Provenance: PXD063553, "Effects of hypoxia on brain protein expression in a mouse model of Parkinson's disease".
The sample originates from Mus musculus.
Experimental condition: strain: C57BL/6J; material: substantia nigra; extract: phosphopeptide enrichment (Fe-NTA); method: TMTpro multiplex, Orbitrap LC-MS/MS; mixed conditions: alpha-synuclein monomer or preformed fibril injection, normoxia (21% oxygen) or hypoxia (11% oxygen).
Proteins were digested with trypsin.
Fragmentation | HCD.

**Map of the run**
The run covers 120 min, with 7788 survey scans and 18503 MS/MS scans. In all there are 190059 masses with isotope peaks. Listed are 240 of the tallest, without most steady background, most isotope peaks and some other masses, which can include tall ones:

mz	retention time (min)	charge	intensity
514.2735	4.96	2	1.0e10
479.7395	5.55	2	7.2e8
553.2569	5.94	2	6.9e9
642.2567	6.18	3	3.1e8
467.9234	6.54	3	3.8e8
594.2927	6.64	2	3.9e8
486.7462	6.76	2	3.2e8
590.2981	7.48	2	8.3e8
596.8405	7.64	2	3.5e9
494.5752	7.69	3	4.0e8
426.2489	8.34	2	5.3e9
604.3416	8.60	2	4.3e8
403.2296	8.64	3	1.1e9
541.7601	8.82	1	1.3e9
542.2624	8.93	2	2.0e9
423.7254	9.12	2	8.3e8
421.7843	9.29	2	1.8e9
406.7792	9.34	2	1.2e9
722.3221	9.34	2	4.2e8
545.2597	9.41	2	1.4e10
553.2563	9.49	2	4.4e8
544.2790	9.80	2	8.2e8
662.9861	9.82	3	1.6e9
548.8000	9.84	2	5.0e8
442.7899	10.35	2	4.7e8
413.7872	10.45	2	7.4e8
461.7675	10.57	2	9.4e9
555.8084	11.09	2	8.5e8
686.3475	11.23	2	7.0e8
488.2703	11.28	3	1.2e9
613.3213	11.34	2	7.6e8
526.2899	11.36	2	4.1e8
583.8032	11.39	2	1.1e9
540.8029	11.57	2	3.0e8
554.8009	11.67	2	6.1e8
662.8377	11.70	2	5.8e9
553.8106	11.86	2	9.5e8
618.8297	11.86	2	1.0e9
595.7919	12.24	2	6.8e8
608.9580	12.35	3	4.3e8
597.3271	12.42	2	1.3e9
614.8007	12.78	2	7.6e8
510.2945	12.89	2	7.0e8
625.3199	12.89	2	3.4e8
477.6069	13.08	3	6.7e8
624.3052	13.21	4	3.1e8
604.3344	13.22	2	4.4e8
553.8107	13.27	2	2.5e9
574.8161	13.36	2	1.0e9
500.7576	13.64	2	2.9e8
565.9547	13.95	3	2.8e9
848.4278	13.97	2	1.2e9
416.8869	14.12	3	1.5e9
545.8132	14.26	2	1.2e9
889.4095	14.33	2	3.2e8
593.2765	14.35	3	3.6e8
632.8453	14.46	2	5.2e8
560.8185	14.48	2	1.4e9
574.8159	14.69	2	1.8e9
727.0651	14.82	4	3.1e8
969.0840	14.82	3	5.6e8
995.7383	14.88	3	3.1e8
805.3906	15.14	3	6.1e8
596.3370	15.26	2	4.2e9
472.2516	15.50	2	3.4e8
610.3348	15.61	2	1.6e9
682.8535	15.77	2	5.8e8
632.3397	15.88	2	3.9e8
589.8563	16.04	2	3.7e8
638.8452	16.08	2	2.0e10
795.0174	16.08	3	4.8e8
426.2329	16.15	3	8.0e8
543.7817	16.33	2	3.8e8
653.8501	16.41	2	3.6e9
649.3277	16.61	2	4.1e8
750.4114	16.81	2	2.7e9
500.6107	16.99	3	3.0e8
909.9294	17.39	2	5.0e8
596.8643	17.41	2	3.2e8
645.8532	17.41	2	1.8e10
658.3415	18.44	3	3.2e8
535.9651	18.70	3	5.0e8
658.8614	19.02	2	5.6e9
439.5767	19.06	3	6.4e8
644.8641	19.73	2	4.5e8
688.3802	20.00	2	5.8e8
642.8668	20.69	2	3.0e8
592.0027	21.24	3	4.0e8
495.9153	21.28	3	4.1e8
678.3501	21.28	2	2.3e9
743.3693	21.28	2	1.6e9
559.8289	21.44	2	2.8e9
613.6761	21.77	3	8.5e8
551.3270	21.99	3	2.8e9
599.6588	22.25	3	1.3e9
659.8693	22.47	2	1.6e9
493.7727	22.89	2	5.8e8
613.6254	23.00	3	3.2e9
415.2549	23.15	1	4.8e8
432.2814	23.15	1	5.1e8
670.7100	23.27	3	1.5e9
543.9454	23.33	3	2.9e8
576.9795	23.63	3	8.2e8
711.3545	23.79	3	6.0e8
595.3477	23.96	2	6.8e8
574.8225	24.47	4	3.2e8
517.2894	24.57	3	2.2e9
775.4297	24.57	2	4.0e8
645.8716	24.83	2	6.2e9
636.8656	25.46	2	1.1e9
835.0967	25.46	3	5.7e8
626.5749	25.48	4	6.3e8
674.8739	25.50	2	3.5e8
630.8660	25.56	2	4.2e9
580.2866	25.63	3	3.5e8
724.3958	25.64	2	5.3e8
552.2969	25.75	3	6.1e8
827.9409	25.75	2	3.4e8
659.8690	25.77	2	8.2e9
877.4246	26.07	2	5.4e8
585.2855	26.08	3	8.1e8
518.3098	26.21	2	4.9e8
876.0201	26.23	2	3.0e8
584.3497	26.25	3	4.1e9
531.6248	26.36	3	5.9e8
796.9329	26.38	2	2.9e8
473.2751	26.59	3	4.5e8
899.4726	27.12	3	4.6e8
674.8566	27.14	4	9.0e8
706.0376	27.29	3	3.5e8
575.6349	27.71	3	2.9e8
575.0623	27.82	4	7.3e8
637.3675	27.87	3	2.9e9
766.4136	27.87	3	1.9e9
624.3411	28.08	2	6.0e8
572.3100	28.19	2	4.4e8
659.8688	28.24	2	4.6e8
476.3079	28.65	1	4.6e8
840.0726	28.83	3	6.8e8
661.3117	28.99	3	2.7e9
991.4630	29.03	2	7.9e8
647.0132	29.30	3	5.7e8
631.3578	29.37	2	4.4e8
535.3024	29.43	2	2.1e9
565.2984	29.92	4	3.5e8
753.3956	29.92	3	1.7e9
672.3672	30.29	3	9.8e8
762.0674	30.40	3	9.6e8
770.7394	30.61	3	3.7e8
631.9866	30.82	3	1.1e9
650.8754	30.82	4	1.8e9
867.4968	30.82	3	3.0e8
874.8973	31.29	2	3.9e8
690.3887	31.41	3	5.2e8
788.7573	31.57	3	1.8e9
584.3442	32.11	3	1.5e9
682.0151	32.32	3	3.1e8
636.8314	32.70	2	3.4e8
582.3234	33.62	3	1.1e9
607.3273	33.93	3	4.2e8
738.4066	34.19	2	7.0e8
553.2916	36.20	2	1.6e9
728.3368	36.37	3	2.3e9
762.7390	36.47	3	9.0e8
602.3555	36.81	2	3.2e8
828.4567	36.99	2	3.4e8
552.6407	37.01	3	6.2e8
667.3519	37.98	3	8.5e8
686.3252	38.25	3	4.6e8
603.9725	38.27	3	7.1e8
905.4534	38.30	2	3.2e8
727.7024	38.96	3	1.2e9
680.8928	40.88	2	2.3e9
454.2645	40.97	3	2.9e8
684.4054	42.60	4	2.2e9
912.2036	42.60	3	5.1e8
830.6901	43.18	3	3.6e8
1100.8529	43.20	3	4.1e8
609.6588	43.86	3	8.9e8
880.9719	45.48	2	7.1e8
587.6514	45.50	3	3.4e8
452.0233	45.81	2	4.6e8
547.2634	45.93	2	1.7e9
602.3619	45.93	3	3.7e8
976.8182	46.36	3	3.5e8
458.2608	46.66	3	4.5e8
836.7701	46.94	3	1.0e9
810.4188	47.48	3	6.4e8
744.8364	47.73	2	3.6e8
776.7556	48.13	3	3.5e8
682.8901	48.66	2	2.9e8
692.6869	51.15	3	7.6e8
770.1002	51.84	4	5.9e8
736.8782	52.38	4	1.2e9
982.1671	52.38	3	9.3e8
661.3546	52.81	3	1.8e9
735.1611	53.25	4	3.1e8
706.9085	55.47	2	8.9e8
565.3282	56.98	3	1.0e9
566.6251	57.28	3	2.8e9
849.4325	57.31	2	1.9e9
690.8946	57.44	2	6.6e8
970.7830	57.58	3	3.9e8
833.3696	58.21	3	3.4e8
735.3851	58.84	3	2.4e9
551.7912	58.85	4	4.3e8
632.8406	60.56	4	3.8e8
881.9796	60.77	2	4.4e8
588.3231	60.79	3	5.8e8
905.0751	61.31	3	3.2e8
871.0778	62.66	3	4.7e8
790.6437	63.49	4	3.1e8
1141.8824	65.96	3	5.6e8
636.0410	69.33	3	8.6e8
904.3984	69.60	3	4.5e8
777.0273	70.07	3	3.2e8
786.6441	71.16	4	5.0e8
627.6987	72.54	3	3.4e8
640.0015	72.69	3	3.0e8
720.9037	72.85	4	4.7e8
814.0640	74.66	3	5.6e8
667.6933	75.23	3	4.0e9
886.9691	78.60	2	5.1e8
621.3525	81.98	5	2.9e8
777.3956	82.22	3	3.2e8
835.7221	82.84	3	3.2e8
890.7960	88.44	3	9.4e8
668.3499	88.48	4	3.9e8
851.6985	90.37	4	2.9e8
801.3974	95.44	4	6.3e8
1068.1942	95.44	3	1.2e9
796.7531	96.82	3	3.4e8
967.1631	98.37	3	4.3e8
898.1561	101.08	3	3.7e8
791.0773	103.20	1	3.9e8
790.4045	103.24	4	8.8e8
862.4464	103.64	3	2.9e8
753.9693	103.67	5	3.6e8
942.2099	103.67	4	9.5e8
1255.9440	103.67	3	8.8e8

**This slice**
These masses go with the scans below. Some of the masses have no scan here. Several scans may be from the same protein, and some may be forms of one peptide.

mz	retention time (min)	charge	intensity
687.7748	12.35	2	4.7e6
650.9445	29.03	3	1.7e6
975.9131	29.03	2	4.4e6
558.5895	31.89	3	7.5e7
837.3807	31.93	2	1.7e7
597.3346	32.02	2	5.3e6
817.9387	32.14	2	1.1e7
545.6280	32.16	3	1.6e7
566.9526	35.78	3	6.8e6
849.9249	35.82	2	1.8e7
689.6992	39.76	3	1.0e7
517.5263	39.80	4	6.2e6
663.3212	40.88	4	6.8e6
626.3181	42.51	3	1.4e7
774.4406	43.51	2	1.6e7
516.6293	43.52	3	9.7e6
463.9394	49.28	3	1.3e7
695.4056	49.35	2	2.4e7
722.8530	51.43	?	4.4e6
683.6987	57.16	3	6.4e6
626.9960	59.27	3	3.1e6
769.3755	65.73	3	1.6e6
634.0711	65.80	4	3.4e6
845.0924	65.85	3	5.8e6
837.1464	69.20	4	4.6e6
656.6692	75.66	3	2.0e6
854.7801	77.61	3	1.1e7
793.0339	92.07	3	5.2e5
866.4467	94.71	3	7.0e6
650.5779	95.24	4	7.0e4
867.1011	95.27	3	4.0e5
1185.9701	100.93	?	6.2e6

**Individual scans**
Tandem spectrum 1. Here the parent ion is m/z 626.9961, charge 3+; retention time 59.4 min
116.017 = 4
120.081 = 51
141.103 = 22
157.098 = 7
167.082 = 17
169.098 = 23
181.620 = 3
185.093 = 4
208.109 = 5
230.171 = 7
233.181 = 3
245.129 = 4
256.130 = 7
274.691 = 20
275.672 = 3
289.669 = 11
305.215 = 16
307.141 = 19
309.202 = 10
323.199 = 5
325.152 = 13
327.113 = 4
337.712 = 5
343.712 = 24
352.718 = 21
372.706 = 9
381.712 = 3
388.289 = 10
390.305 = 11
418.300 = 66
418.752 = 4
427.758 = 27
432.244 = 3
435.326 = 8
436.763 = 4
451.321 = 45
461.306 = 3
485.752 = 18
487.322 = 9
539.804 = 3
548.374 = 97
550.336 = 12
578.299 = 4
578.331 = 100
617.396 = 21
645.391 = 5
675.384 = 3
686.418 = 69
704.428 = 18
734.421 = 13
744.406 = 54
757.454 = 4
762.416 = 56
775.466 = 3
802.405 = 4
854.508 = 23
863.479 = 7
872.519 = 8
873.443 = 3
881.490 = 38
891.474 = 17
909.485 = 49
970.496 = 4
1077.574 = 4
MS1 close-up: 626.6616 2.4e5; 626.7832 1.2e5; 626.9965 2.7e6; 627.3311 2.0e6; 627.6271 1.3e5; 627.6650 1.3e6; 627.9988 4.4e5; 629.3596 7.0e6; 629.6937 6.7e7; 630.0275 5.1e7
Fragment assignments:
y1 +K[TMTpro] 451.321
y2 +P 548.374
y2++ 274.691
y4 +SS[Phospho] 802.405
y5 +A 873.443
y6 +P 970.496
y6++ 485.752
b1 +[TMTpro]-L 418.300
b2 +C[Carbamidomethyl] 578.331
b3 +P 675.384
b4 +S 762.416
b5 +F 909.485
b7 +PA 1077.574
y3-H3PO4 617.396
y3-H3PO4++ 309.202
y4-H3PO4 704.428
y4-H3PO4++ 352.718
y5-H3PO4 775.466
y6-H3PO4 872.519
y6-H3PO4++ 436.763
b4-H2O 744.406
b5-H2O 891.474
a1 390.305
a2 550.336
a4 734.421
a5 881.490
internal-PA-CO 141.103
internal-PS-CO 157.098
internal-PS-H2O 167.082
internal-PA 169.098
internal-PS 185.093
internal-FP 245.129
internal-PAS 256.130
imm. F 120.081
cleaved tag 305.215
Best candidate: [TMTpro]-LC[Carbamidomethyl]PSFPASS[Phospho]PK[TMTpro]
Reliability: 99%

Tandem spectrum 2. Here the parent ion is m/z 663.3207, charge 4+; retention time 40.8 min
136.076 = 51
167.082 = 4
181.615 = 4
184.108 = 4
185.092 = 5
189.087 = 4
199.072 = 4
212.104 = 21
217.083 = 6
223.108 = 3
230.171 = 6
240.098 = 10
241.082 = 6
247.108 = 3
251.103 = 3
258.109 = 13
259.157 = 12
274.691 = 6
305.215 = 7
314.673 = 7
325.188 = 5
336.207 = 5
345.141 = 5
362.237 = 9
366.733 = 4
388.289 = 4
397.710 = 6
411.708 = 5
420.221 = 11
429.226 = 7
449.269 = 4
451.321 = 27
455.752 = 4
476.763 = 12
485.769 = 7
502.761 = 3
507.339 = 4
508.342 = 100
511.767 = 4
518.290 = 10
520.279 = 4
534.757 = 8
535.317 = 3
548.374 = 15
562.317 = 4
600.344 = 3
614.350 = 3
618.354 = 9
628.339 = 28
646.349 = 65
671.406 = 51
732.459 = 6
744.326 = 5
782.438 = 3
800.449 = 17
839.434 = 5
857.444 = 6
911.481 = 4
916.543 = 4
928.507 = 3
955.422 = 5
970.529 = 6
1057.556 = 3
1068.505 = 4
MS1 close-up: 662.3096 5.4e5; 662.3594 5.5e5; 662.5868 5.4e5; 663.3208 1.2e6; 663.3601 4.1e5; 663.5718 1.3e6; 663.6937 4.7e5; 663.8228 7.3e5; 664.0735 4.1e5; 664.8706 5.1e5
Fragment assignments:
y1 +K[TMTpro] 451.321
y2 +G 508.342
y3 +Y 671.406
y3++ 336.207
y4 +E 800.449
y5 +Q 928.507
y6 +E 1057.556
b1 +[TMTpro]-G 362.237
b2 +S 449.269
b4 +S[Phospho]Q 744.326
b6 +PN 955.422
b7 +L 1068.505
y4-H2O 782.438
y5-NH3 911.481
y5-H2O++ 455.752
y6-H2O++ 520.279
b3-H3PO4 518.290
b4-H3PO4 646.349
b6-H3PO4 857.444
b7-H3PO4 970.529
internal-PN-CO 184.108
internal-ST 189.087
internal-SE-H2O 199.072
internal-PN 212.104
internal-SE 217.083
internal-SY-CO 223.108
internal-EQ-H2O 240.098
internal-SY 251.103
internal-EQ 258.109
internal-PNL 325.188
internal-SEQ 345.141
imm. Y 136.076
cleaved tag 305.215
Best candidate: [TMTpro]-GSS[Phospho]QPNLSTSYSEQEYGK[TMTpro]
Reliability: 95%

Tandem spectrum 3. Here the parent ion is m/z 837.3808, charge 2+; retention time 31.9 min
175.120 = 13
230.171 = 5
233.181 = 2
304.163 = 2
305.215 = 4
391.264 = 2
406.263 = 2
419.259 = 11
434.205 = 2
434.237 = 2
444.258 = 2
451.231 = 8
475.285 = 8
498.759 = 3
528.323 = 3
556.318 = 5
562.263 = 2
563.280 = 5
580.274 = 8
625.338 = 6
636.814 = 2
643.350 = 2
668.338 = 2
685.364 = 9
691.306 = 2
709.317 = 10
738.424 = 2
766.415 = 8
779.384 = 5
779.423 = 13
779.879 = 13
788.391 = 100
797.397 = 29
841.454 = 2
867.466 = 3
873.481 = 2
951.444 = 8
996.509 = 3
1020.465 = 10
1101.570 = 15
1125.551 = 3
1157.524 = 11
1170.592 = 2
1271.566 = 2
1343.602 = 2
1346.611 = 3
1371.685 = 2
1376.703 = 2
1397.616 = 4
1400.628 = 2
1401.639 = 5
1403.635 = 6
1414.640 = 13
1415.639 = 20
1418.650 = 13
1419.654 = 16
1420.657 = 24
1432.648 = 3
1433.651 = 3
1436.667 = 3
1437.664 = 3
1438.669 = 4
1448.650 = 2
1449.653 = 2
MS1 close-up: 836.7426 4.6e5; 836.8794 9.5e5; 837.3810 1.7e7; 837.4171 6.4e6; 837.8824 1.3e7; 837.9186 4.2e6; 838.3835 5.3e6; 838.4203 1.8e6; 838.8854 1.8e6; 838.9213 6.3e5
Fragment assignments:
y1 +R 175.120
y2 +E 304.163
y3 +F 451.231
y4 +E 580.274
y5 +E 709.317
y7 +LE 951.444
b1 +[TMTpro]-N 419.259
b2 +H 556.318
y3-NH3 434.205
y4-H2O 562.263
y5-H2O 691.306
y8-H3PO4 1020.465
y9-H3PO4 1157.524
b3-H3PO4 625.338
b4-H3PO4 738.424
b5-H3PO4 867.466
b5-H3PO4++ 434.237
b6-H3PO4 996.509
b6-H3PO4++ 498.759
b7-H3PO4 1125.551
b7-H3PO4++ 563.280
b8-H3PO4++ 636.814
a1 391.264
a2 528.323
prec-H3PO4++ 788.391
cleaved tag 305.215
Best candidate: [TMTpro]-NHS[Phospho]LEEEFER
Reliability: 99%

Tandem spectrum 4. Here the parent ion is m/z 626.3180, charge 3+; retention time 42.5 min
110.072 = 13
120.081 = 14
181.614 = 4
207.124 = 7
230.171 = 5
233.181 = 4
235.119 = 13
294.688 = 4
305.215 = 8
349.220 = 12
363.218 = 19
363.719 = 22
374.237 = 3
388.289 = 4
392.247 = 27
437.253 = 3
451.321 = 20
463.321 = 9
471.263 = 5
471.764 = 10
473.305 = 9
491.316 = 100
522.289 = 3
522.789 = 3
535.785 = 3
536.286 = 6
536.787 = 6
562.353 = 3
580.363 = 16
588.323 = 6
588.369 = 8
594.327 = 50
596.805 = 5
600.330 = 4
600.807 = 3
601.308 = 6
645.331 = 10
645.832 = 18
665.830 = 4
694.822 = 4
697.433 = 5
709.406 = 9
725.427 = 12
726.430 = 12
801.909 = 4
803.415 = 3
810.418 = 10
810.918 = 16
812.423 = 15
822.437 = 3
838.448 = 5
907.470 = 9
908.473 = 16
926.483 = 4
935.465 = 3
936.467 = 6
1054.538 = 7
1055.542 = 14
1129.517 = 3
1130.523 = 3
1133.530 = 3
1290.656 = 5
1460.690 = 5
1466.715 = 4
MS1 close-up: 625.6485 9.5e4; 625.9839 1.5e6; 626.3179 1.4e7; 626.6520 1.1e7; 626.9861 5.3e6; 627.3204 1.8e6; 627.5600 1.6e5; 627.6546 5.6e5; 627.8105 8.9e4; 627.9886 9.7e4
Fragment assignments:
y1 +K[TMTpro] 451.321
y2 +E 580.363
y3 +E 709.406
y4 +E 838.448
b1 +[TMTpro]-S 392.247
b2 +V 491.316
b3 +P 588.369
b4 +H 725.427
b4++ 363.218
y2-H2O 562.353
y5-H3PO4 907.470
y6-H3PO4 1054.538
b2-H2O 473.305
b6-H3PO4++ 471.263
b7-H3PO4++ 535.785
a2 463.321
a4 697.433
internal-PH-CO 207.124
internal-PH 235.119
imm. H 110.072
imm. F 120.081
cleaved tag 305.215
Best candidate: [TMTpro]-SVPHFS[Phospho]EEEK[TMTpro]
Reliability: 99%

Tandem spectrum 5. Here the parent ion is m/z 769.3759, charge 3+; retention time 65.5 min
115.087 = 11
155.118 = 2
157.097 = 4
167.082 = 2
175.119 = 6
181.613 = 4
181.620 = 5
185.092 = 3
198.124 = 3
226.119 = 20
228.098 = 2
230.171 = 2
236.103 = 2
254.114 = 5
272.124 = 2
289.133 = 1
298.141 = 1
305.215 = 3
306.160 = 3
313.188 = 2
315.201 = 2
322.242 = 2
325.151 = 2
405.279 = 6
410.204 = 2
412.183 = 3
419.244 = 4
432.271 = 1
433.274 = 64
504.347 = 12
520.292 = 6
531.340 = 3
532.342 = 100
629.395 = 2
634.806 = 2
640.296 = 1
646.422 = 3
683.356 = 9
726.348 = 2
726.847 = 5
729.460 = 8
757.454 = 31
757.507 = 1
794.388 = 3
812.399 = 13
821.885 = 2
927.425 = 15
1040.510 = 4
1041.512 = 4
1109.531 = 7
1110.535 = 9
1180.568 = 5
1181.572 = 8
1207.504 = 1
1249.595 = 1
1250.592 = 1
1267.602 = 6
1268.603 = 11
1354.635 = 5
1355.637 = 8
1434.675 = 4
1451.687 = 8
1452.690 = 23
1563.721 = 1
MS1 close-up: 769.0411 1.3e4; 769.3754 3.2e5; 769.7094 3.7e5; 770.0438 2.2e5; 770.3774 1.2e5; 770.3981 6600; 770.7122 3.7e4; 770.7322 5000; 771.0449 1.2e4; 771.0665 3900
Fragment assignments:
y1 +R 175.119
y2 +M 306.160
y3 +L 419.244
y4 +T 520.292
y5 +Y 683.356
y6 +E 812.399
y7 +D 927.425
y8 +L 1040.510
y9 +S[Phospho] 1207.504
b1 +[TMTpro]-Q 433.274
b2 +V 532.342
b3 +P 629.395
b4 +Q 757.454
y2-NH3 289.133
y6-H2O 794.388
y9-H3PO4 1109.531
y10-H3PO4 1180.568
y11-H3PO4 1267.602
y12-H3PO4 1354.635
y13-H3PO4 1451.687
y13-H3PO4++ 726.348
a1 405.279
a2 504.347
a4 729.460
internal-PS-CO 157.097
internal-PS-H2O 167.082
internal-PS 185.092
internal-PQ-CO 198.124
internal-PQ 226.119
internal-PSS-H2O 254.114
internal-PSS 272.124
internal-PQPS 410.204
cleaved tag 305.215
y8 iso1 1041.512
Best candidate: [TMTpro]-QVPQPSSAS[Phospho]LDEYTLMR
Reliability: 95%

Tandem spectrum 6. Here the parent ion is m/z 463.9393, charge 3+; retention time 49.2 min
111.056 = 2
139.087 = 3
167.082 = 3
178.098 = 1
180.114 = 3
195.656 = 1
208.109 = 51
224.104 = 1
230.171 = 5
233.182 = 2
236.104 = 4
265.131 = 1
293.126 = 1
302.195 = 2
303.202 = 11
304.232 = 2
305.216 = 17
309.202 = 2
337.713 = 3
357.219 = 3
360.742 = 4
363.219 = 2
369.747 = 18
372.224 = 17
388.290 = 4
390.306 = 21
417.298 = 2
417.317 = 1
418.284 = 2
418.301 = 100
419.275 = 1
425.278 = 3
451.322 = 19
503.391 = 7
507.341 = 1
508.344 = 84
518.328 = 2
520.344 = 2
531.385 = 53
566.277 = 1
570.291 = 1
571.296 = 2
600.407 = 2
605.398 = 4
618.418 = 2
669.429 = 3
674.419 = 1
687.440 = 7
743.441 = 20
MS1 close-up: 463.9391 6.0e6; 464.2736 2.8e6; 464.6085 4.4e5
Fragment assignments:
y1 +K[TMTpro] 451.322
y2 +G 508.344
y3 +P 605.398
y3++ 303.202
b1 +[TMTpro]-L 418.301
b2 +L 531.385
b3 +S 618.418
y4-H3PO4 674.419
y4-H3PO4++ 337.713
b3-H2O 600.407
b4-H3PO4 687.440
a1 390.306
a2 503.391
cleaved tag 305.216
Best candidate: [TMTpro]-LLSS[Phospho]PGK[TMTpro]
Reliability: 99%

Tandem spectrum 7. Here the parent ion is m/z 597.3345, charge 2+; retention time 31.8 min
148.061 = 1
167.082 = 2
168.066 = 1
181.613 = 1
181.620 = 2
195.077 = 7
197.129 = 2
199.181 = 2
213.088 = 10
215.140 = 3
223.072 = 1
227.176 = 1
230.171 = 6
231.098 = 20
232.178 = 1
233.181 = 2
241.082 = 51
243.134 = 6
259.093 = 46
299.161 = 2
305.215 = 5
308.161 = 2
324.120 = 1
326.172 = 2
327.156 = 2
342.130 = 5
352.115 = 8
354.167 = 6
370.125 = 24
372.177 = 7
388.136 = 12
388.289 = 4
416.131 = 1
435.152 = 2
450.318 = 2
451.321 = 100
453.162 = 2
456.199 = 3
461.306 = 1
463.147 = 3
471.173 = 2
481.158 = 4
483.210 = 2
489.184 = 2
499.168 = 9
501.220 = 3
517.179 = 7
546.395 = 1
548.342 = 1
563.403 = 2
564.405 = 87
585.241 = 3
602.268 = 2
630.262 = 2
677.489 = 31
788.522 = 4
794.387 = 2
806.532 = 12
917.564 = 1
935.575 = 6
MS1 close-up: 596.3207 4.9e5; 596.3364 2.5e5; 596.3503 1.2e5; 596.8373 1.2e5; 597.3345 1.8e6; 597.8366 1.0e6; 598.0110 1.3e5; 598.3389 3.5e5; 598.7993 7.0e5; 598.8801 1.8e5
Fragment assignments:
y1 +K[TMTpro] 451.321
y2 +L 564.405
y5 +IEE 935.575
b2 +[Acetyl]-SE 259.093
b3 +I 372.177
b4 +E 501.220
b5 +E 630.262
y2-H2O 546.395
y5-H2O 917.564
b2-H2O 241.082
b3-H2O 354.167
b4-H2O 483.210
a2 231.098
a5 602.268
internal-EI-CO 215.140
internal-EI 243.134
cleaved tag 305.215
Best candidate: [Acetyl]-SEIEELK[TMTpro]
Reliability: 55%
Competing matches: [Acetyl]-SEIELEK[TMTpro] (20%)

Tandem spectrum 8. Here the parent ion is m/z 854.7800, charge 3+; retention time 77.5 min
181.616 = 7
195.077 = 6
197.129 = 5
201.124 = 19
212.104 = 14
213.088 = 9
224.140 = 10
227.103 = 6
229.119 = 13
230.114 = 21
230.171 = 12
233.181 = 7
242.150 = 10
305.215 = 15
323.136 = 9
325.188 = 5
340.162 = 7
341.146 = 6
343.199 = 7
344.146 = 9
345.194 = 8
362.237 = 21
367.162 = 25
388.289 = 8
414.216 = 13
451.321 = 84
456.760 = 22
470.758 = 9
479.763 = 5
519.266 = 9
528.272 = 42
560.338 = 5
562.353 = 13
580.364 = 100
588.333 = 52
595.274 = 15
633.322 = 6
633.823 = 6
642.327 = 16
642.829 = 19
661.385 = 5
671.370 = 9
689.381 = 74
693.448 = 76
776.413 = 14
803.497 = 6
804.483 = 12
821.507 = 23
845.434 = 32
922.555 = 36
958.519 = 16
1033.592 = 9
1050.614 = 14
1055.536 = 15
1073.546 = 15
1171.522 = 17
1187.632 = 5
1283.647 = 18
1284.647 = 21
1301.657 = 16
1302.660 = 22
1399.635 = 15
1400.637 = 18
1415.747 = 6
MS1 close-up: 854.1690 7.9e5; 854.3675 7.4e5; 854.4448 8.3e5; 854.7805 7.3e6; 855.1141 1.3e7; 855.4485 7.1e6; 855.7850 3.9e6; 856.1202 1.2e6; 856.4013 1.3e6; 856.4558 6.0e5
Fragment assignments:
y1 +K[TMTpro] 451.321
y2 +E 580.364
y3 +L 693.448
y4 +Q 821.507
y5 +T 922.555
y6 +Q 1050.614
b1 +[TMTpro]-G 362.237
b3 +PE 588.333
b4 +T 689.381
b5 +S 776.413
b8 +S[Phospho]LD 1171.522
b10 +LD 1399.635
y2-H2O 562.353
y4-H2O 803.497
y4-NH3 804.483
y6-NH3 1033.592
b4-H2O 671.370
b6-H3PO4 845.434
b7-H3PO4 958.519
b8-H3PO4 1073.546
b10-H3PO4 1301.657
a3 560.338
a4 661.385
internal-LD-CO 201.124
internal-QT-H2O 212.104
internal-PE 227.103
internal-LD 229.119
internal-QT 230.114
internal-IQ 242.150
internal-IQT-H2O 325.188
internal-IQT 343.199
internal-DLD 344.146
cleaved tag 305.215
b10-H3PO4 iso1 1302.660
b10 iso1 1400.637
Best candidate: [TMTpro]-GPETSS[Phospho]LDLDIQTQLEK[TMTpro]
Reliability: 95%

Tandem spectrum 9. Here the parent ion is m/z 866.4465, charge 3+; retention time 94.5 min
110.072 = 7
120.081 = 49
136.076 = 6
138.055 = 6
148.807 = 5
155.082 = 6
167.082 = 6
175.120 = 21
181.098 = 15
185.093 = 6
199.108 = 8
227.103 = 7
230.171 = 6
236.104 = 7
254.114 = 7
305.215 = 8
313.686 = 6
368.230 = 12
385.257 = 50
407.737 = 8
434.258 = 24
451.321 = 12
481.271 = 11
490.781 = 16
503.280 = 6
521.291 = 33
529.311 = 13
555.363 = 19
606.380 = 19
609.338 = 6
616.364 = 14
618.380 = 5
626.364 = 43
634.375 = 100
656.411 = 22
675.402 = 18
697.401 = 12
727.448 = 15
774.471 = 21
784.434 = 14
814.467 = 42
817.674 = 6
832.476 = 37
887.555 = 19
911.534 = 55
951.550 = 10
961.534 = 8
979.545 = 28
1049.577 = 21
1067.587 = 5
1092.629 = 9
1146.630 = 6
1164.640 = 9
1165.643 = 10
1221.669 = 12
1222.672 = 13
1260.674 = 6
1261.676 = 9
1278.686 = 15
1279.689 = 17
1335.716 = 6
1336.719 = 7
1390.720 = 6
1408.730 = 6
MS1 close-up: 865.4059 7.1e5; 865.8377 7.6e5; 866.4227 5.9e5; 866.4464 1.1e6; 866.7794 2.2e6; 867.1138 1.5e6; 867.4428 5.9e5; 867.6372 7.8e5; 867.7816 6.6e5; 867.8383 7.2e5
Fragment assignments:
y1 +R 175.120
y3 +PL 385.257
y5 +GL 555.363
y6 +T 656.411
y7 +A 727.448
y9 +PS 911.534
b1 +[TMTpro]-E 434.258
b2 +S 521.291
b3 +L 634.375
b5 +PT 832.476
b6 +F 979.545
b7 +L 1092.629
b8 +E 1221.669
b9 +G 1278.686
b10 +G 1335.716
y3-NH3 368.230
y10-H3PO4++ 490.781
y11-H3PO4 1067.587
y12-H3PO4 1164.640
b2-H2O 503.280
b3-H2O 616.364
b6-H2O 961.534
b9-H2O 1260.674
a3 606.380
a6 951.550
internal-GP 155.082
internal-PS-H2O 167.082
internal-PT-H2O 181.098
internal-PS 185.093
internal-PT 199.108
imm. F 120.081
cleaved tag 305.215
y12-H3PO4 iso1 1165.643
b8 iso1 1222.672
b9-H2O iso1 1261.676
b9 iso1 1279.689
b10 iso1 1336.719
Best candidate: [TMTpro]-ESLPTFLEGGPSS[Phospho]PSATGLPLR
Reliability: 95%

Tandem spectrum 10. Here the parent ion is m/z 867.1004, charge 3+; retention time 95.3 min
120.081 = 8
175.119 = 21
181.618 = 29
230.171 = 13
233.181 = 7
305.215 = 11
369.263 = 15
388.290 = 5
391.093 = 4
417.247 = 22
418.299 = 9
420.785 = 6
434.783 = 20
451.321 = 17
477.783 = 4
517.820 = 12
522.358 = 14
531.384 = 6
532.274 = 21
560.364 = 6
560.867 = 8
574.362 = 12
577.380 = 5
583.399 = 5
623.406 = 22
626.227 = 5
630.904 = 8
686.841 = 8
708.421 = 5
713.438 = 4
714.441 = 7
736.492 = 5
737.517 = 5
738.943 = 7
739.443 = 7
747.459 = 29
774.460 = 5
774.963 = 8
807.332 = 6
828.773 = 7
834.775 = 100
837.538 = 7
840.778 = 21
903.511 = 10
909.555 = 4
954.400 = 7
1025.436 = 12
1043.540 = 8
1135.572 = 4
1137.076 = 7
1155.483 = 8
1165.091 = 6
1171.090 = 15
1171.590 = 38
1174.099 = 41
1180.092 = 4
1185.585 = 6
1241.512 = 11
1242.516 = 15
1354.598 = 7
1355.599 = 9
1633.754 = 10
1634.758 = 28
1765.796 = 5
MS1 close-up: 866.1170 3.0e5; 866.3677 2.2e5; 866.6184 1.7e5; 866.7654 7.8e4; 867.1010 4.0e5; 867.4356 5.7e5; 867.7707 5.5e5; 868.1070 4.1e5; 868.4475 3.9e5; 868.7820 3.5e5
Fragment assignments:
y1 +R 175.119
y3 +LE 417.247
y4 +D 532.274
y6 +C[Carbamidomethyl]D 807.332
y7 +F 954.400
y8 +A 1025.436
y10 +SE 1241.512
y11 +L 1354.598
b1 +[TMTpro]-K[TMTpro] 737.517
b1++ 369.263
b2++ +M 434.783
y14-H3PO4 1633.754
b4-H3PO4++ 517.820
b5-H3PO4++ 574.362
b6-H3PO4++ 630.904
b8-H3PO4++ 738.943
b9-H3PO4++ 774.460
internal-C[Carbamidomethyl]DD 391.093
imm. F 120.081
cleaved tag 305.215
b8-H3PO4++ iso1 739.443
b9-H3PO4++ iso1 774.963
y10 iso1 1242.516
y11 iso1 1355.599
Best candidate: [TMTpro]-K[TMTpro]MPS[Phospho]LLSEAFC[Carbamidomethyl]DDLER
Reliability: 99%

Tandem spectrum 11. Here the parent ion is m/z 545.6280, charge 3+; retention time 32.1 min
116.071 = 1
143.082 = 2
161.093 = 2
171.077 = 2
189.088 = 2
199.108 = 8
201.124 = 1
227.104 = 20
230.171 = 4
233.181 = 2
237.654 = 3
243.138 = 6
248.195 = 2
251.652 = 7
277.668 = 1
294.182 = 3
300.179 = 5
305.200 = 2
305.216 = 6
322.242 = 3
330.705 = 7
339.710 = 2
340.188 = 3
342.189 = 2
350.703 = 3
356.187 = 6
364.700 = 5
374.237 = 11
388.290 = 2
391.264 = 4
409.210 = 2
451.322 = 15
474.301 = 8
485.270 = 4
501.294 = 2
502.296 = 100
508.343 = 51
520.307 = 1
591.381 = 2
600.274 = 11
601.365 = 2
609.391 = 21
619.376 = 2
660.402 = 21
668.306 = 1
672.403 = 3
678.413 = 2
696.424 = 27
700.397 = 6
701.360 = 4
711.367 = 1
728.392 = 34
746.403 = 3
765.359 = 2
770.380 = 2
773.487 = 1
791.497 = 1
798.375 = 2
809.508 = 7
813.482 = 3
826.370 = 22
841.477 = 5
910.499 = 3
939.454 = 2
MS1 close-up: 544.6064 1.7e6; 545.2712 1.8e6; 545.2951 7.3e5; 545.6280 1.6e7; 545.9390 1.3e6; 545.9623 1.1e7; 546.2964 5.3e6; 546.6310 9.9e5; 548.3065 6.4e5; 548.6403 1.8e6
Fragment assignments:
y1 +K[TMTpro] 451.322
y2 +G 508.343
y3 +T 609.391
y3++ 305.200
y4 +S 696.424
y5 +L 809.508
b2 +[TMTpro]-S[Phospho]Q 600.274
b4 +PE 826.370
b5 +L 939.454
y3-H2O 591.381
y4-H2O 678.413
y4-H2O++ 339.710
y5-H2O 791.497
b2-H3PO4 502.296
b4-H3PO4 728.392
b5-H3PO4 841.477
a4 798.375
internal-ST-CO 161.093
internal-ST-H2O 171.077
internal-ST 189.088
internal-PE-CO 199.108
internal-LS 201.124
internal-PE 227.104
internal-PEL 340.188
cleaved tag 305.216
Best candidate: [TMTpro]-S[Phospho]QPELSTGK[TMTpro]
Reliability: 99%

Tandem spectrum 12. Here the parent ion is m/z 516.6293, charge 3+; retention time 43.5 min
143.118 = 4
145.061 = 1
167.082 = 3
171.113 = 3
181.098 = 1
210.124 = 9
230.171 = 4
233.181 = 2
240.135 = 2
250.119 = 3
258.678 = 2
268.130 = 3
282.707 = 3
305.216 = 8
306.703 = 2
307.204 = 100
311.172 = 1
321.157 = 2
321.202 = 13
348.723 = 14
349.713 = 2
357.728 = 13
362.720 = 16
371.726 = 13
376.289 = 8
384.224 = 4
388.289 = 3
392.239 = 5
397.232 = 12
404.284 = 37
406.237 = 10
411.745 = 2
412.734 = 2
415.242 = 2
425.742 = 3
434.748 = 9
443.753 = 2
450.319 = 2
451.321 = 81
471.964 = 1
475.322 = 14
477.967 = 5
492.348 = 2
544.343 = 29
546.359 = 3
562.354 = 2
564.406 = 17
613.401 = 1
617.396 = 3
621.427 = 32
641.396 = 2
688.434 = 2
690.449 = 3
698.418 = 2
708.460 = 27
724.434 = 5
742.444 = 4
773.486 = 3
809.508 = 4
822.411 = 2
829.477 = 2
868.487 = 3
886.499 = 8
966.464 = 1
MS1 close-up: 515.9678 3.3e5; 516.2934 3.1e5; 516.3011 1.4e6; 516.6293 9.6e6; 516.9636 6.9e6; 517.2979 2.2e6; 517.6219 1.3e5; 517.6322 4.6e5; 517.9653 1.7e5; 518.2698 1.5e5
Fragment assignments:
y1 +K[TMTpro] 451.321
y2 +L 564.406
y2++ 282.707
y3 +G 621.427
y4 +S 708.460
y5 +T 809.508
b1 +[TMTpro]-V 404.284
b2 +A 475.322
y4-H2O 690.449
b3-H3PO4 544.343
b4-H3PO4 641.396
b5-H3PO4 742.444
b5-H2O 822.411
b6-H3PO4 829.477
b7-H3PO4 886.499
b7-H2O 966.464
a1 376.289
internal-GL-CO 143.118
internal-SG 145.061
internal-GL 171.113
cleaved tag 305.216
Best candidate: [TMTpro]-VAS[Phospho]PTSGLK[TMTpro]
Reliability: 99%

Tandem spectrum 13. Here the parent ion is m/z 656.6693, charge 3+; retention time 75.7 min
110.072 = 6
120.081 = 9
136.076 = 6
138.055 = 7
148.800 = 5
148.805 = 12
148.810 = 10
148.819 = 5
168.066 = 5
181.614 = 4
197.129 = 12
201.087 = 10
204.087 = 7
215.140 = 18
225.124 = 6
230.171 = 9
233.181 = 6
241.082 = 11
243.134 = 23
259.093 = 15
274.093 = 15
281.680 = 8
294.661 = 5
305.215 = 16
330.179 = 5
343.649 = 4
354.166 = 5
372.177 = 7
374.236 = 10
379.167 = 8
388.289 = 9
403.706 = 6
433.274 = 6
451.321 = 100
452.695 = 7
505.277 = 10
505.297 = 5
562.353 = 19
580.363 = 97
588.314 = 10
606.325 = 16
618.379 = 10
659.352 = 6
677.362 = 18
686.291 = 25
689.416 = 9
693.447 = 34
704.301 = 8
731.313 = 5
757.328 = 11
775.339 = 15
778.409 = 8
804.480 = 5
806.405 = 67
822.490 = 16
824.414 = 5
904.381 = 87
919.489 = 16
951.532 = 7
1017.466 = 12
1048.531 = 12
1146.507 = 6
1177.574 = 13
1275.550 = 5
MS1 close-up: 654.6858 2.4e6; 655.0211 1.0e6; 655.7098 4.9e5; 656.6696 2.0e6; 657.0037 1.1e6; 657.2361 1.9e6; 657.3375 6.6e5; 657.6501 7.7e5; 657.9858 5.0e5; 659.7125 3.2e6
Fragment assignments:
y1 +K[TMTpro] 451.321
y2 +E 580.363
y3 +L 693.447
y4 +E 822.490
y5 +E 951.532
b3 +[TMTpro]-S[Phospho]MT 704.301
b4 +A 775.339
b5 +E 904.381
b6 +L 1017.466
b7 +E 1146.507
b8 +E 1275.550
y2-H2O 562.353
y2-H2O++ 281.680
y4-H2O 804.480
b2-H3PO4 505.277
b3-H3PO4 606.325
b3-H2O 686.291
b4-H3PO4 677.362
b4-H2O 757.328
b5-H3PO4 806.405
b6-H3PO4 919.489
b7-H3PO4 1048.531
b8-H3PO4 1177.574
internal-AE 201.087
internal-EL-CO 215.140
internal-EL-H2O 225.124
internal-EE-H2O 241.082
internal-EL 243.134
internal-EE 259.093
internal-ELE-H2O 354.166
internal-ELE 372.177
cleaved tag 305.215
Best candidate: [TMTpro]-S[Phospho]MTAELEELEK[TMTpro]
Reliability: 99%

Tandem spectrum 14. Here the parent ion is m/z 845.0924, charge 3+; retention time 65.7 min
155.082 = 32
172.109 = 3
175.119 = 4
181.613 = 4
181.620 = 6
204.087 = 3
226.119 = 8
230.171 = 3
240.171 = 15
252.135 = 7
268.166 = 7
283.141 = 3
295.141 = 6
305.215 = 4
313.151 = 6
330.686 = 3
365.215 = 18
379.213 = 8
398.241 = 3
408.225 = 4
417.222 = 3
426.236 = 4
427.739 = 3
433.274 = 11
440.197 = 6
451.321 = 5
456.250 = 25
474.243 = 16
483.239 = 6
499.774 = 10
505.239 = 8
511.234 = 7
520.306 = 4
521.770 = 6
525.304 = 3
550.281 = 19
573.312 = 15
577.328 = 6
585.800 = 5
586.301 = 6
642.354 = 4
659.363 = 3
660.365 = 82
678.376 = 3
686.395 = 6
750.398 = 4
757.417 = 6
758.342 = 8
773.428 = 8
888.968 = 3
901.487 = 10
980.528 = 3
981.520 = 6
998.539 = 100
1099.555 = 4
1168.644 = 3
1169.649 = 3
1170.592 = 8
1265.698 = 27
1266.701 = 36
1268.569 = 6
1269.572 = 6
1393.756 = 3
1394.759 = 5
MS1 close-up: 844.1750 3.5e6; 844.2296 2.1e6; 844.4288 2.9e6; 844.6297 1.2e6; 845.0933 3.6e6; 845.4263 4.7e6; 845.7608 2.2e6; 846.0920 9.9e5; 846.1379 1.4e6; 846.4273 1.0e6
Fragment assignments:
y1 +R 175.119
y5 417.222
y6 +G 474.243
y7 +V 573.312
y8 +I 686.395
y9 +S 773.428
y11 +GA 901.487
y12 +P 998.539
y12++ 499.774
y14 +GI 1168.644
y15 +P 1265.698
y17 +GA 1393.756
b1 +[TMTpro]-Q 433.274
b2 +S 520.306
b3 +G 577.328
b4 +T[Phospho] 758.342
b10 1268.569
y12-H2O 980.528
y12-NH3 981.520
b4-H3PO4 660.365
b5-H3PO4 757.417
b9-H3PO4 1099.555
b10-H3PO4 1170.592
internal-PG 155.082
internal-GAP 226.119
internal-PPG 252.135
internal-PGI 268.166
internal-GAPG 283.141
internal-PGAS 313.151
internal-PGASI 426.236
internal-PPGMG 440.197
internal-PPGMGA 511.234
internal-PGASIV 525.304
cleaved tag 305.215
y14 iso1 1169.649
y15 iso1 1266.701
b10 iso1 1269.572
Best candidate: [TMTpro]-QSGT[Phospho]PPGMGAPGIPGASIVGGAGGR
Reliability: 99%

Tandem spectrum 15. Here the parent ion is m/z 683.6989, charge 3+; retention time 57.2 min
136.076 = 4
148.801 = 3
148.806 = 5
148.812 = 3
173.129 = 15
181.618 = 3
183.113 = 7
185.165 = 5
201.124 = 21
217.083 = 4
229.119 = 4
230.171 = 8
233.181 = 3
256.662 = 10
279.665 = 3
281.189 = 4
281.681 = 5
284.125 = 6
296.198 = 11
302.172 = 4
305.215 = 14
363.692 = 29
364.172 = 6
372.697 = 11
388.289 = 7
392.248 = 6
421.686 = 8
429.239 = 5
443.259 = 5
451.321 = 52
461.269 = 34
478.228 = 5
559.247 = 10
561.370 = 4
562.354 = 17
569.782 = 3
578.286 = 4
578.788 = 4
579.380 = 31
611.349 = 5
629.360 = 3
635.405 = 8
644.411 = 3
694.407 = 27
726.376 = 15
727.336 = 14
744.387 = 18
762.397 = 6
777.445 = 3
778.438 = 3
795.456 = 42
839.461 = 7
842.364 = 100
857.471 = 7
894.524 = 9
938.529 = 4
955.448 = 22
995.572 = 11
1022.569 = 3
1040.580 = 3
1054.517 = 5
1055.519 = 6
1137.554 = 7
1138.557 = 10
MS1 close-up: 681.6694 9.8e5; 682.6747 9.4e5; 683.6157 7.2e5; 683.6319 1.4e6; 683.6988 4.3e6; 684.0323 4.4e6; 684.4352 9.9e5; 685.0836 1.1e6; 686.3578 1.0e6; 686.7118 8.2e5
Fragment assignments:
y1 +K[TMTpro] 451.321
y2 +Q 579.380
y3 +D 694.407
y4 +T 795.456
y5 +V 894.524
y6 +T 995.572
b1 +[TMTpro]-S 392.248
b2 +S[Phospho] 559.247
b4 +PA 727.336
b5 +D 842.364
b6 +L 955.448
b7 +V 1054.517
y2-H2O 561.370
y2-NH3 562.354
y2-NH3++ 281.681
y4-H2O 777.445
b2-H3PO4 461.269
b4-H3PO4 629.360
b5-H3PO4 744.387
b6-H3PO4 857.471
b8-H2O 1137.554
internal-VT-CO 173.129
internal-VT-H2O 183.113
internal-VT 201.124
internal-TD 217.083
internal-DL 229.119
internal-PAD 284.125
internal-TVT 302.172
internal-DLVT 429.239
cleaved tag 305.215
b7 iso1 1055.519
b8-H2O iso1 1138.557
Best candidate: [TMTpro]-SS[Phospho]PADLVTVTDQK[TMTpro]
Reliability: 98%

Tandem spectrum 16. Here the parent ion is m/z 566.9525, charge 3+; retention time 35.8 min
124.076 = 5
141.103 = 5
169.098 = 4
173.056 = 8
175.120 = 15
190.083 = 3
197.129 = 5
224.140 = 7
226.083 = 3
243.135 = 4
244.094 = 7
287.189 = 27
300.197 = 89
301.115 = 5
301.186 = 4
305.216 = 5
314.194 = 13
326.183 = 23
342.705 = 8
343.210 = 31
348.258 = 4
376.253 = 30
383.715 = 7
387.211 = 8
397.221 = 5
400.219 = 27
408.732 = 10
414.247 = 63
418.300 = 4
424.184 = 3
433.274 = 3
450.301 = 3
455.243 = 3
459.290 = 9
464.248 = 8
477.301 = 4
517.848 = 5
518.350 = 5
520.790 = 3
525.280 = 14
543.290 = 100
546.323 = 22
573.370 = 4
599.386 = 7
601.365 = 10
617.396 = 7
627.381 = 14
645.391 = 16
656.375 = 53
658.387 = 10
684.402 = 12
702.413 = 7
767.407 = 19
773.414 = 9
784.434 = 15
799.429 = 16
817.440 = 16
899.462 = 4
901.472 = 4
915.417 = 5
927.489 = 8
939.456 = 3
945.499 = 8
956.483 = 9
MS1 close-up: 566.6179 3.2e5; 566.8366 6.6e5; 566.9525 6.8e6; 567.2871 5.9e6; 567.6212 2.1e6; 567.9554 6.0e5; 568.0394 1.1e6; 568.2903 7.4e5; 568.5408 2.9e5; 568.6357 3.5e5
Fragment assignments:
y1 +R 175.120
y3 +PA 343.210
y4 +A 414.247
y5 +E 543.290
y6 +L 656.375
y7 +Q 784.434
y8 +D 899.462
y9 +G 956.483
b1 +[TMTpro]-A 376.253
b2 +T 477.301
b6 915.417
y3-NH3 326.183
y4-NH3 397.221
y5-H2O 525.280
y7-NH3 767.407
y7-H2O++ 383.715
y9-NH3 939.456
b2-H2O 459.290
b3-H3PO4 546.323
b4-H3PO4 645.391
b5-H3PO4 702.413
b6-H3PO4 817.440
b7-H3PO4 945.499
a1 348.258
internal-AP-CO 141.103
internal-AP 169.098
internal-GD 173.056
internal-LE 243.135
internal-DQ 244.094
internal-GDQ 301.115
cleaved tag 305.216
Best candidate: [TMTpro]-ATS[Phospho]VGDQLEAPAR
Reliability: 95%

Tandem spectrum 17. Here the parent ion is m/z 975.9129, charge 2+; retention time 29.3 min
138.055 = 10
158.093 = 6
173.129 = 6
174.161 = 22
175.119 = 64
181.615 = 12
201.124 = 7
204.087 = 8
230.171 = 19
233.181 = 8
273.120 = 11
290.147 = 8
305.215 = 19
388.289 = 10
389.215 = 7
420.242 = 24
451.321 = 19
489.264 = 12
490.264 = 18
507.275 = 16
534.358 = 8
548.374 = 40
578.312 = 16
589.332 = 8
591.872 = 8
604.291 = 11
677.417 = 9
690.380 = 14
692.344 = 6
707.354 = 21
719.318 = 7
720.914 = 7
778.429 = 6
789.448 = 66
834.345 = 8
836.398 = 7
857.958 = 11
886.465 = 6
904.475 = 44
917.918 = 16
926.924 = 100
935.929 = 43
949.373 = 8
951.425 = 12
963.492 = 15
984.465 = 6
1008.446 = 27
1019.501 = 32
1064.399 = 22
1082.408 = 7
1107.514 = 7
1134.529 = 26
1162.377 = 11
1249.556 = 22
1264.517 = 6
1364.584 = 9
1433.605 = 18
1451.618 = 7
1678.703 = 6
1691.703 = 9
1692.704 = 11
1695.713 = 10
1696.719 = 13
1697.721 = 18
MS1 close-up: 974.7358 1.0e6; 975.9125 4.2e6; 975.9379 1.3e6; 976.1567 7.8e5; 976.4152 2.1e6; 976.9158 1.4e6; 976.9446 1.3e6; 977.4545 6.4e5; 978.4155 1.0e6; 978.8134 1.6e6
Fragment assignments:
y1 +R 175.119
y2 +D 290.147
y3 +V 389.215
y4 +T 490.264
y5 +V 589.332
y6 +T 690.380
y7 +V 789.448
y8 +D 904.475
y9 +D 1019.501
y10 +D 1134.529
y11 +D 1249.556
y12 +D 1364.584
b1 +[TMTpro]-D 420.242
b7 1162.377
y1-NH3 158.093
y2-NH3 273.120
y8-H2O 886.465
y13-H3PO4 1433.605
b2-H3PO4 489.264
b3-H3PO4 604.291
b4-H3PO4 719.318
b5-H3PO4 834.345
b6-H3PO4 949.373
b7-H3PO4 1064.399
b9-H3PO4 1264.517
prec-H3PO4++ 926.924
internal-VT-CO 173.129
internal-VT 201.124
cleaved tag 305.215
Best candidate: [TMTpro]-DS[Phospho]DDDDDVTVTVDR
Reliability: 99%

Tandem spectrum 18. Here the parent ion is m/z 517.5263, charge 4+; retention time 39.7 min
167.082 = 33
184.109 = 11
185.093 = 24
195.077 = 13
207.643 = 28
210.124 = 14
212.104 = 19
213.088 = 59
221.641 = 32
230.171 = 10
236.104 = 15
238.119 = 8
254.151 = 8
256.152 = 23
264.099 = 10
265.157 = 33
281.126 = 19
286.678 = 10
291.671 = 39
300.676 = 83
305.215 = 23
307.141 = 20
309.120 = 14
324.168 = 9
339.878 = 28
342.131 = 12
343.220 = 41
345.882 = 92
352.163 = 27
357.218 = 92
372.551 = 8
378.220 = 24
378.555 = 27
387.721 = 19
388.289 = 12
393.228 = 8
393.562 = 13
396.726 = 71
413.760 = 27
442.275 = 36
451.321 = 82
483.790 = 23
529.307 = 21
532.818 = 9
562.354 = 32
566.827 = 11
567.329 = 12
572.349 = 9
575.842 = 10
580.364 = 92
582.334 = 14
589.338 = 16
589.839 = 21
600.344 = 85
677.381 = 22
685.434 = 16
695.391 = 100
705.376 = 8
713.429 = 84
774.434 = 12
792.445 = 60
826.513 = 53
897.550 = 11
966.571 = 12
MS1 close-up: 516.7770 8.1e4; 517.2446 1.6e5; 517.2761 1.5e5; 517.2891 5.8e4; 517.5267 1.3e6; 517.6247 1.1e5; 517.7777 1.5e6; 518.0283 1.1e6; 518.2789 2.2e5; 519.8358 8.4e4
Fragment assignments:
y1 +K[TMTpro] 451.321
y2 +E 580.364
y3 +D 695.391
y4 +P 792.445
y4++ 396.726
b1 +[TMTpro]-H 442.275
b1++ 221.641
b2 +S 529.307
b2++ 265.157
b3 +A 600.344
b3++ 300.676
b4 +I 713.429
b4++ 357.218
b5 +L 826.513
b5++ 413.760
b6 +A 897.550
y2-H2O 562.354
y3-H2O 677.381
y4-H2O 774.434
y4-H2O++ 387.721
b2-H2O++ 256.152
b3-H2O 582.334
b3-H2O++ 291.671
b7-H3PO4 966.571
b7-H3PO4++ 483.790
b9-H3PO4++ 589.338
a3 572.349
a4 685.434
internal-PN-CO 184.109
internal-PD-CO 185.093
internal-PN 212.104
internal-PD 213.088
internal-PDE 342.131
cleaved tag 305.215
b9-H3PO4++ iso1 589.839
Best candidate: [TMTpro]-HSAILAS[Phospho]PNPDEK[TMTpro]
Reliability: 99%

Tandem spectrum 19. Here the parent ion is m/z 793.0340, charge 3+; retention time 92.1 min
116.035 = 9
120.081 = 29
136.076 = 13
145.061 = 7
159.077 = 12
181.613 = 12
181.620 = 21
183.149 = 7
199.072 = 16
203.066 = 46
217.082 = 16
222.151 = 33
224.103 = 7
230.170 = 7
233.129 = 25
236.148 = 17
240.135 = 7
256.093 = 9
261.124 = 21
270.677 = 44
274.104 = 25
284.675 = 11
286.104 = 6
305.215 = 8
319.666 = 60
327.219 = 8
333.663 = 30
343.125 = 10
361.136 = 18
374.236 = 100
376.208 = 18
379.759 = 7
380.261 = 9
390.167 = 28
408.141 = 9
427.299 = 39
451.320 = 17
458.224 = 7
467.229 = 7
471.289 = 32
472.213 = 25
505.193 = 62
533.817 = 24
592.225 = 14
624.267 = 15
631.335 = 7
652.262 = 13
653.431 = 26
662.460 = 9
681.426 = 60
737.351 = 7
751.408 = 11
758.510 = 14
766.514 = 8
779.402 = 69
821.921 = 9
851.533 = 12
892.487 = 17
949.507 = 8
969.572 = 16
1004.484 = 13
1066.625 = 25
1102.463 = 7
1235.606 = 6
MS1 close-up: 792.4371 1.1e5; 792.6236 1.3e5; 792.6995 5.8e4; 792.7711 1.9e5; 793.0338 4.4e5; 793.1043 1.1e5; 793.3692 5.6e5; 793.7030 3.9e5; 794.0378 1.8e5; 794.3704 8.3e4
Fragment assignments:
imm. Y 136.076
cleaved tag 305.215
Best candidate: [TMTpro]-C[Carbamidomethyl]AC[Carbamidomethyl]K[TMTpro]PGY[Phospho]TGTQC[Carbamidomethyl]ER isolated at M+1
Reliability: 35%

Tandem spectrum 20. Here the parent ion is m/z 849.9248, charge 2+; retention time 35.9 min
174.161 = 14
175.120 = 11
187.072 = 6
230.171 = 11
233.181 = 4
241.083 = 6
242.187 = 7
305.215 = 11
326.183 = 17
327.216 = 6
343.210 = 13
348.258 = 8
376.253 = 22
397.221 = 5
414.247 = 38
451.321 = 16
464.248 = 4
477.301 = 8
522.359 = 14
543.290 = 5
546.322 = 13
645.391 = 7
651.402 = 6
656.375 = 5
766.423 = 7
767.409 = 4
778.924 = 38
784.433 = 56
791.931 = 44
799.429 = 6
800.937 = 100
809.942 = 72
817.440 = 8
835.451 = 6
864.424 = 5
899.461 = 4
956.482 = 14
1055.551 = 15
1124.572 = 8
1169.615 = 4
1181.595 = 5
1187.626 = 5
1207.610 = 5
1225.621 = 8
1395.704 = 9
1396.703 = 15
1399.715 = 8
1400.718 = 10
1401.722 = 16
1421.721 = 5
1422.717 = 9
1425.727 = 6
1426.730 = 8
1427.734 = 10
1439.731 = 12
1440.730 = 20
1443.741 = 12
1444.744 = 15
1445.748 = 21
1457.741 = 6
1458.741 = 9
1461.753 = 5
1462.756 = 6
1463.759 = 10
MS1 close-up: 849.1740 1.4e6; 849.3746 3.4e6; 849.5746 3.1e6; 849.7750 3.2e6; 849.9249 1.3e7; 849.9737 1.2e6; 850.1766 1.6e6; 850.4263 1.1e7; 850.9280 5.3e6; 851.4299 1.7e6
Same neutral mass as scan 16, in a different charge state and at about the same time. Shared peaks include that scan's y1, y3, y4, y5, y6, y7, y8 and y9.
Fragment assignments:
y1 +R 175.120
y3 +PA 343.210
y4 +A 414.247
y5 +E 543.290
y6 +L 656.375
y7 +Q 784.433
y8 +D 899.461
y9 +G 956.482
y10 +V 1055.551
b1 +[TMTpro]-A 376.253
b2 +T 477.301
y3-NH3 326.183
y4-NH3 397.221
y7-H2O 766.423
y7-NH3 767.409
y11-H3PO4 1124.572
y12-H3PO4 1225.621
b3-H3PO4 546.322
b4-H3PO4 645.391
b6-H3PO4 817.440
b9-H3PO4 1187.626
a1 348.258
prec-H3PO4++ 800.937
cleaved tag 305.215
Best candidate: [TMTpro]-ATS[Phospho]VGDQLEAPAR
Reliability: 99%

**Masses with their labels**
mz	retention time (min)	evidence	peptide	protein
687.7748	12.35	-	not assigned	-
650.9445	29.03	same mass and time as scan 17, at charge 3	[TMTpro]-DS[Phospho]DDDDDVTVTVDR	Stx1a
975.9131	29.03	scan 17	[TMTpro]-DS[Phospho]DDDDDVTVTVDR	Stx1a
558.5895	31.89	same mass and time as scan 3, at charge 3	[TMTpro]-NHS[Phospho]LEEEFER	Pex5l
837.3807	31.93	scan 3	[TMTpro]-NHS[Phospho]LEEEFER	Pex5l
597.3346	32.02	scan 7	[Acetyl]-SEIEELK[TMTpro] (uncertain)	-
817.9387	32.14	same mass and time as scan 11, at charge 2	[TMTpro]-S[Phospho]QPELSTGK[TMTpro]	Pex5l
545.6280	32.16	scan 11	[TMTpro]-S[Phospho]QPELSTGK[TMTpro]	Pex5l
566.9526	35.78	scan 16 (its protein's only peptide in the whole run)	[TMTpro]-ATS[Phospho]VGDQLEAPAR	Atp8a2 (rests on one peptide)
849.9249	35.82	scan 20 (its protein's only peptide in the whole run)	[TMTpro]-ATS[Phospho]VGDQLEAPAR	Atp8a2 (rests on one peptide)
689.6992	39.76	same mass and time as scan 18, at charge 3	[TMTpro]-HSAILAS[Phospho]PNPDEK[TMTpro]	Stx1a
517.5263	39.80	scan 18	[TMTpro]-HSAILAS[Phospho]PNPDEK[TMTpro]	Stx1a
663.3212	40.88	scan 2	[TMTpro]-GSS[Phospho]QPNLSTSYSEQEYGK[TMTpro]	Epn2
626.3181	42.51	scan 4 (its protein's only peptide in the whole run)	[TMTpro]-SVPHFS[Phospho]EEEK[TMTpro]	Scg5 (rests on one peptide)
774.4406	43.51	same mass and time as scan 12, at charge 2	[TMTpro]-VAS[Phospho]PTSGLK[TMTpro]	Irs2
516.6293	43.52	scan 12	[TMTpro]-VAS[Phospho]PTSGLK[TMTpro]	Irs2
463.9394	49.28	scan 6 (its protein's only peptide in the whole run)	[TMTpro]-LLSS[Phospho]PGK[TMTpro]	Slc4a8 (rests on one peptide)
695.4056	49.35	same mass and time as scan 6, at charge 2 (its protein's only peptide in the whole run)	[TMTpro]-LLSS[Phospho]PGK[TMTpro]	Slc4a8 (rests on one peptide)
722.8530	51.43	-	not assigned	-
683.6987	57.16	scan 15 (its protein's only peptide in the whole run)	[TMTpro]-SS[Phospho]PADLVTVTDQK[TMTpro]	Impa1 (rests on one peptide)
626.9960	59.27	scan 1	[TMTpro]-LC[Carbamidomethyl]PSFPASS[Phospho]PK[TMTpro]	Irs2
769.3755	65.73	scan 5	[TMTpro]-QVPQPSSAS[Phospho]LDEYTLMR	Irs2
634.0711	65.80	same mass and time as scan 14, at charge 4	[TMTpro]-QSGT[Phospho]PPGMGAPGIPGASIVGGAGGR	Relch
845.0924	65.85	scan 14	[TMTpro]-QSGT[Phospho]PPGMGAPGIPGASIVGGAGGR	Relch
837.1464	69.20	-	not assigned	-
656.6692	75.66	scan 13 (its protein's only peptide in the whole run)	[TMTpro]-S[Phospho]MTAELEELEK[TMTpro]	Shank3 (or a close relative) (rests on one peptide)
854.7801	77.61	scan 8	[TMTpro]-GPETSS[Phospho]LDLDIQTQLEK[TMTpro]	Pex5l
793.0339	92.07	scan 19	[TMTpro]-C[Carbamidomethyl]AC[Carbamidomethyl]K[TMTpro]PGY[Phospho]TGTQC[Carbamidomethyl]ER isolated at M+1 (only a guess)	-
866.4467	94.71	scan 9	[TMTpro]-ESLPTFLEGGPSS[Phospho]PSATGLPLR	Aatk
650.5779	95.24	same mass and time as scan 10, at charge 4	[TMTpro]-K[TMTpro]MPS[Phospho]LLSEAFC[Carbamidomethyl]DDLER	Aatk
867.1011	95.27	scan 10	[TMTpro]-K[TMTpro]MPS[Phospho]LLSEAFC[Carbamidomethyl]DDLER	Aatk
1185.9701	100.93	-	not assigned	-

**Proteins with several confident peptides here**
- Scans 1, 5 and 12: 3 peptides of Insulin receptor substrate 2 (Irs2, P81122). These scans cover residues 582-598, 608-618 and 1087-1095 of its 1321 residues.
- Scans 3, 8 and 11: 3 peptides of PEX5-related protein (Pex5l, Q8C437). These scans cover residues 101-117, 157-165 and 200-209 of its 567 residues.
- Scans 9 and 10: 2 peptides of Serine/threonine-protein kinase LMTK1 (Aatk, Q80YE4). These scans cover residues 1203-1218 and 1252-1273 of its 1365 residues.
- Scans 17 and 18: 2 peptides of Syntaxin-1A (Stx1a, O35526). These scans cover residues 13-26 and 58-70 of its 288 residues.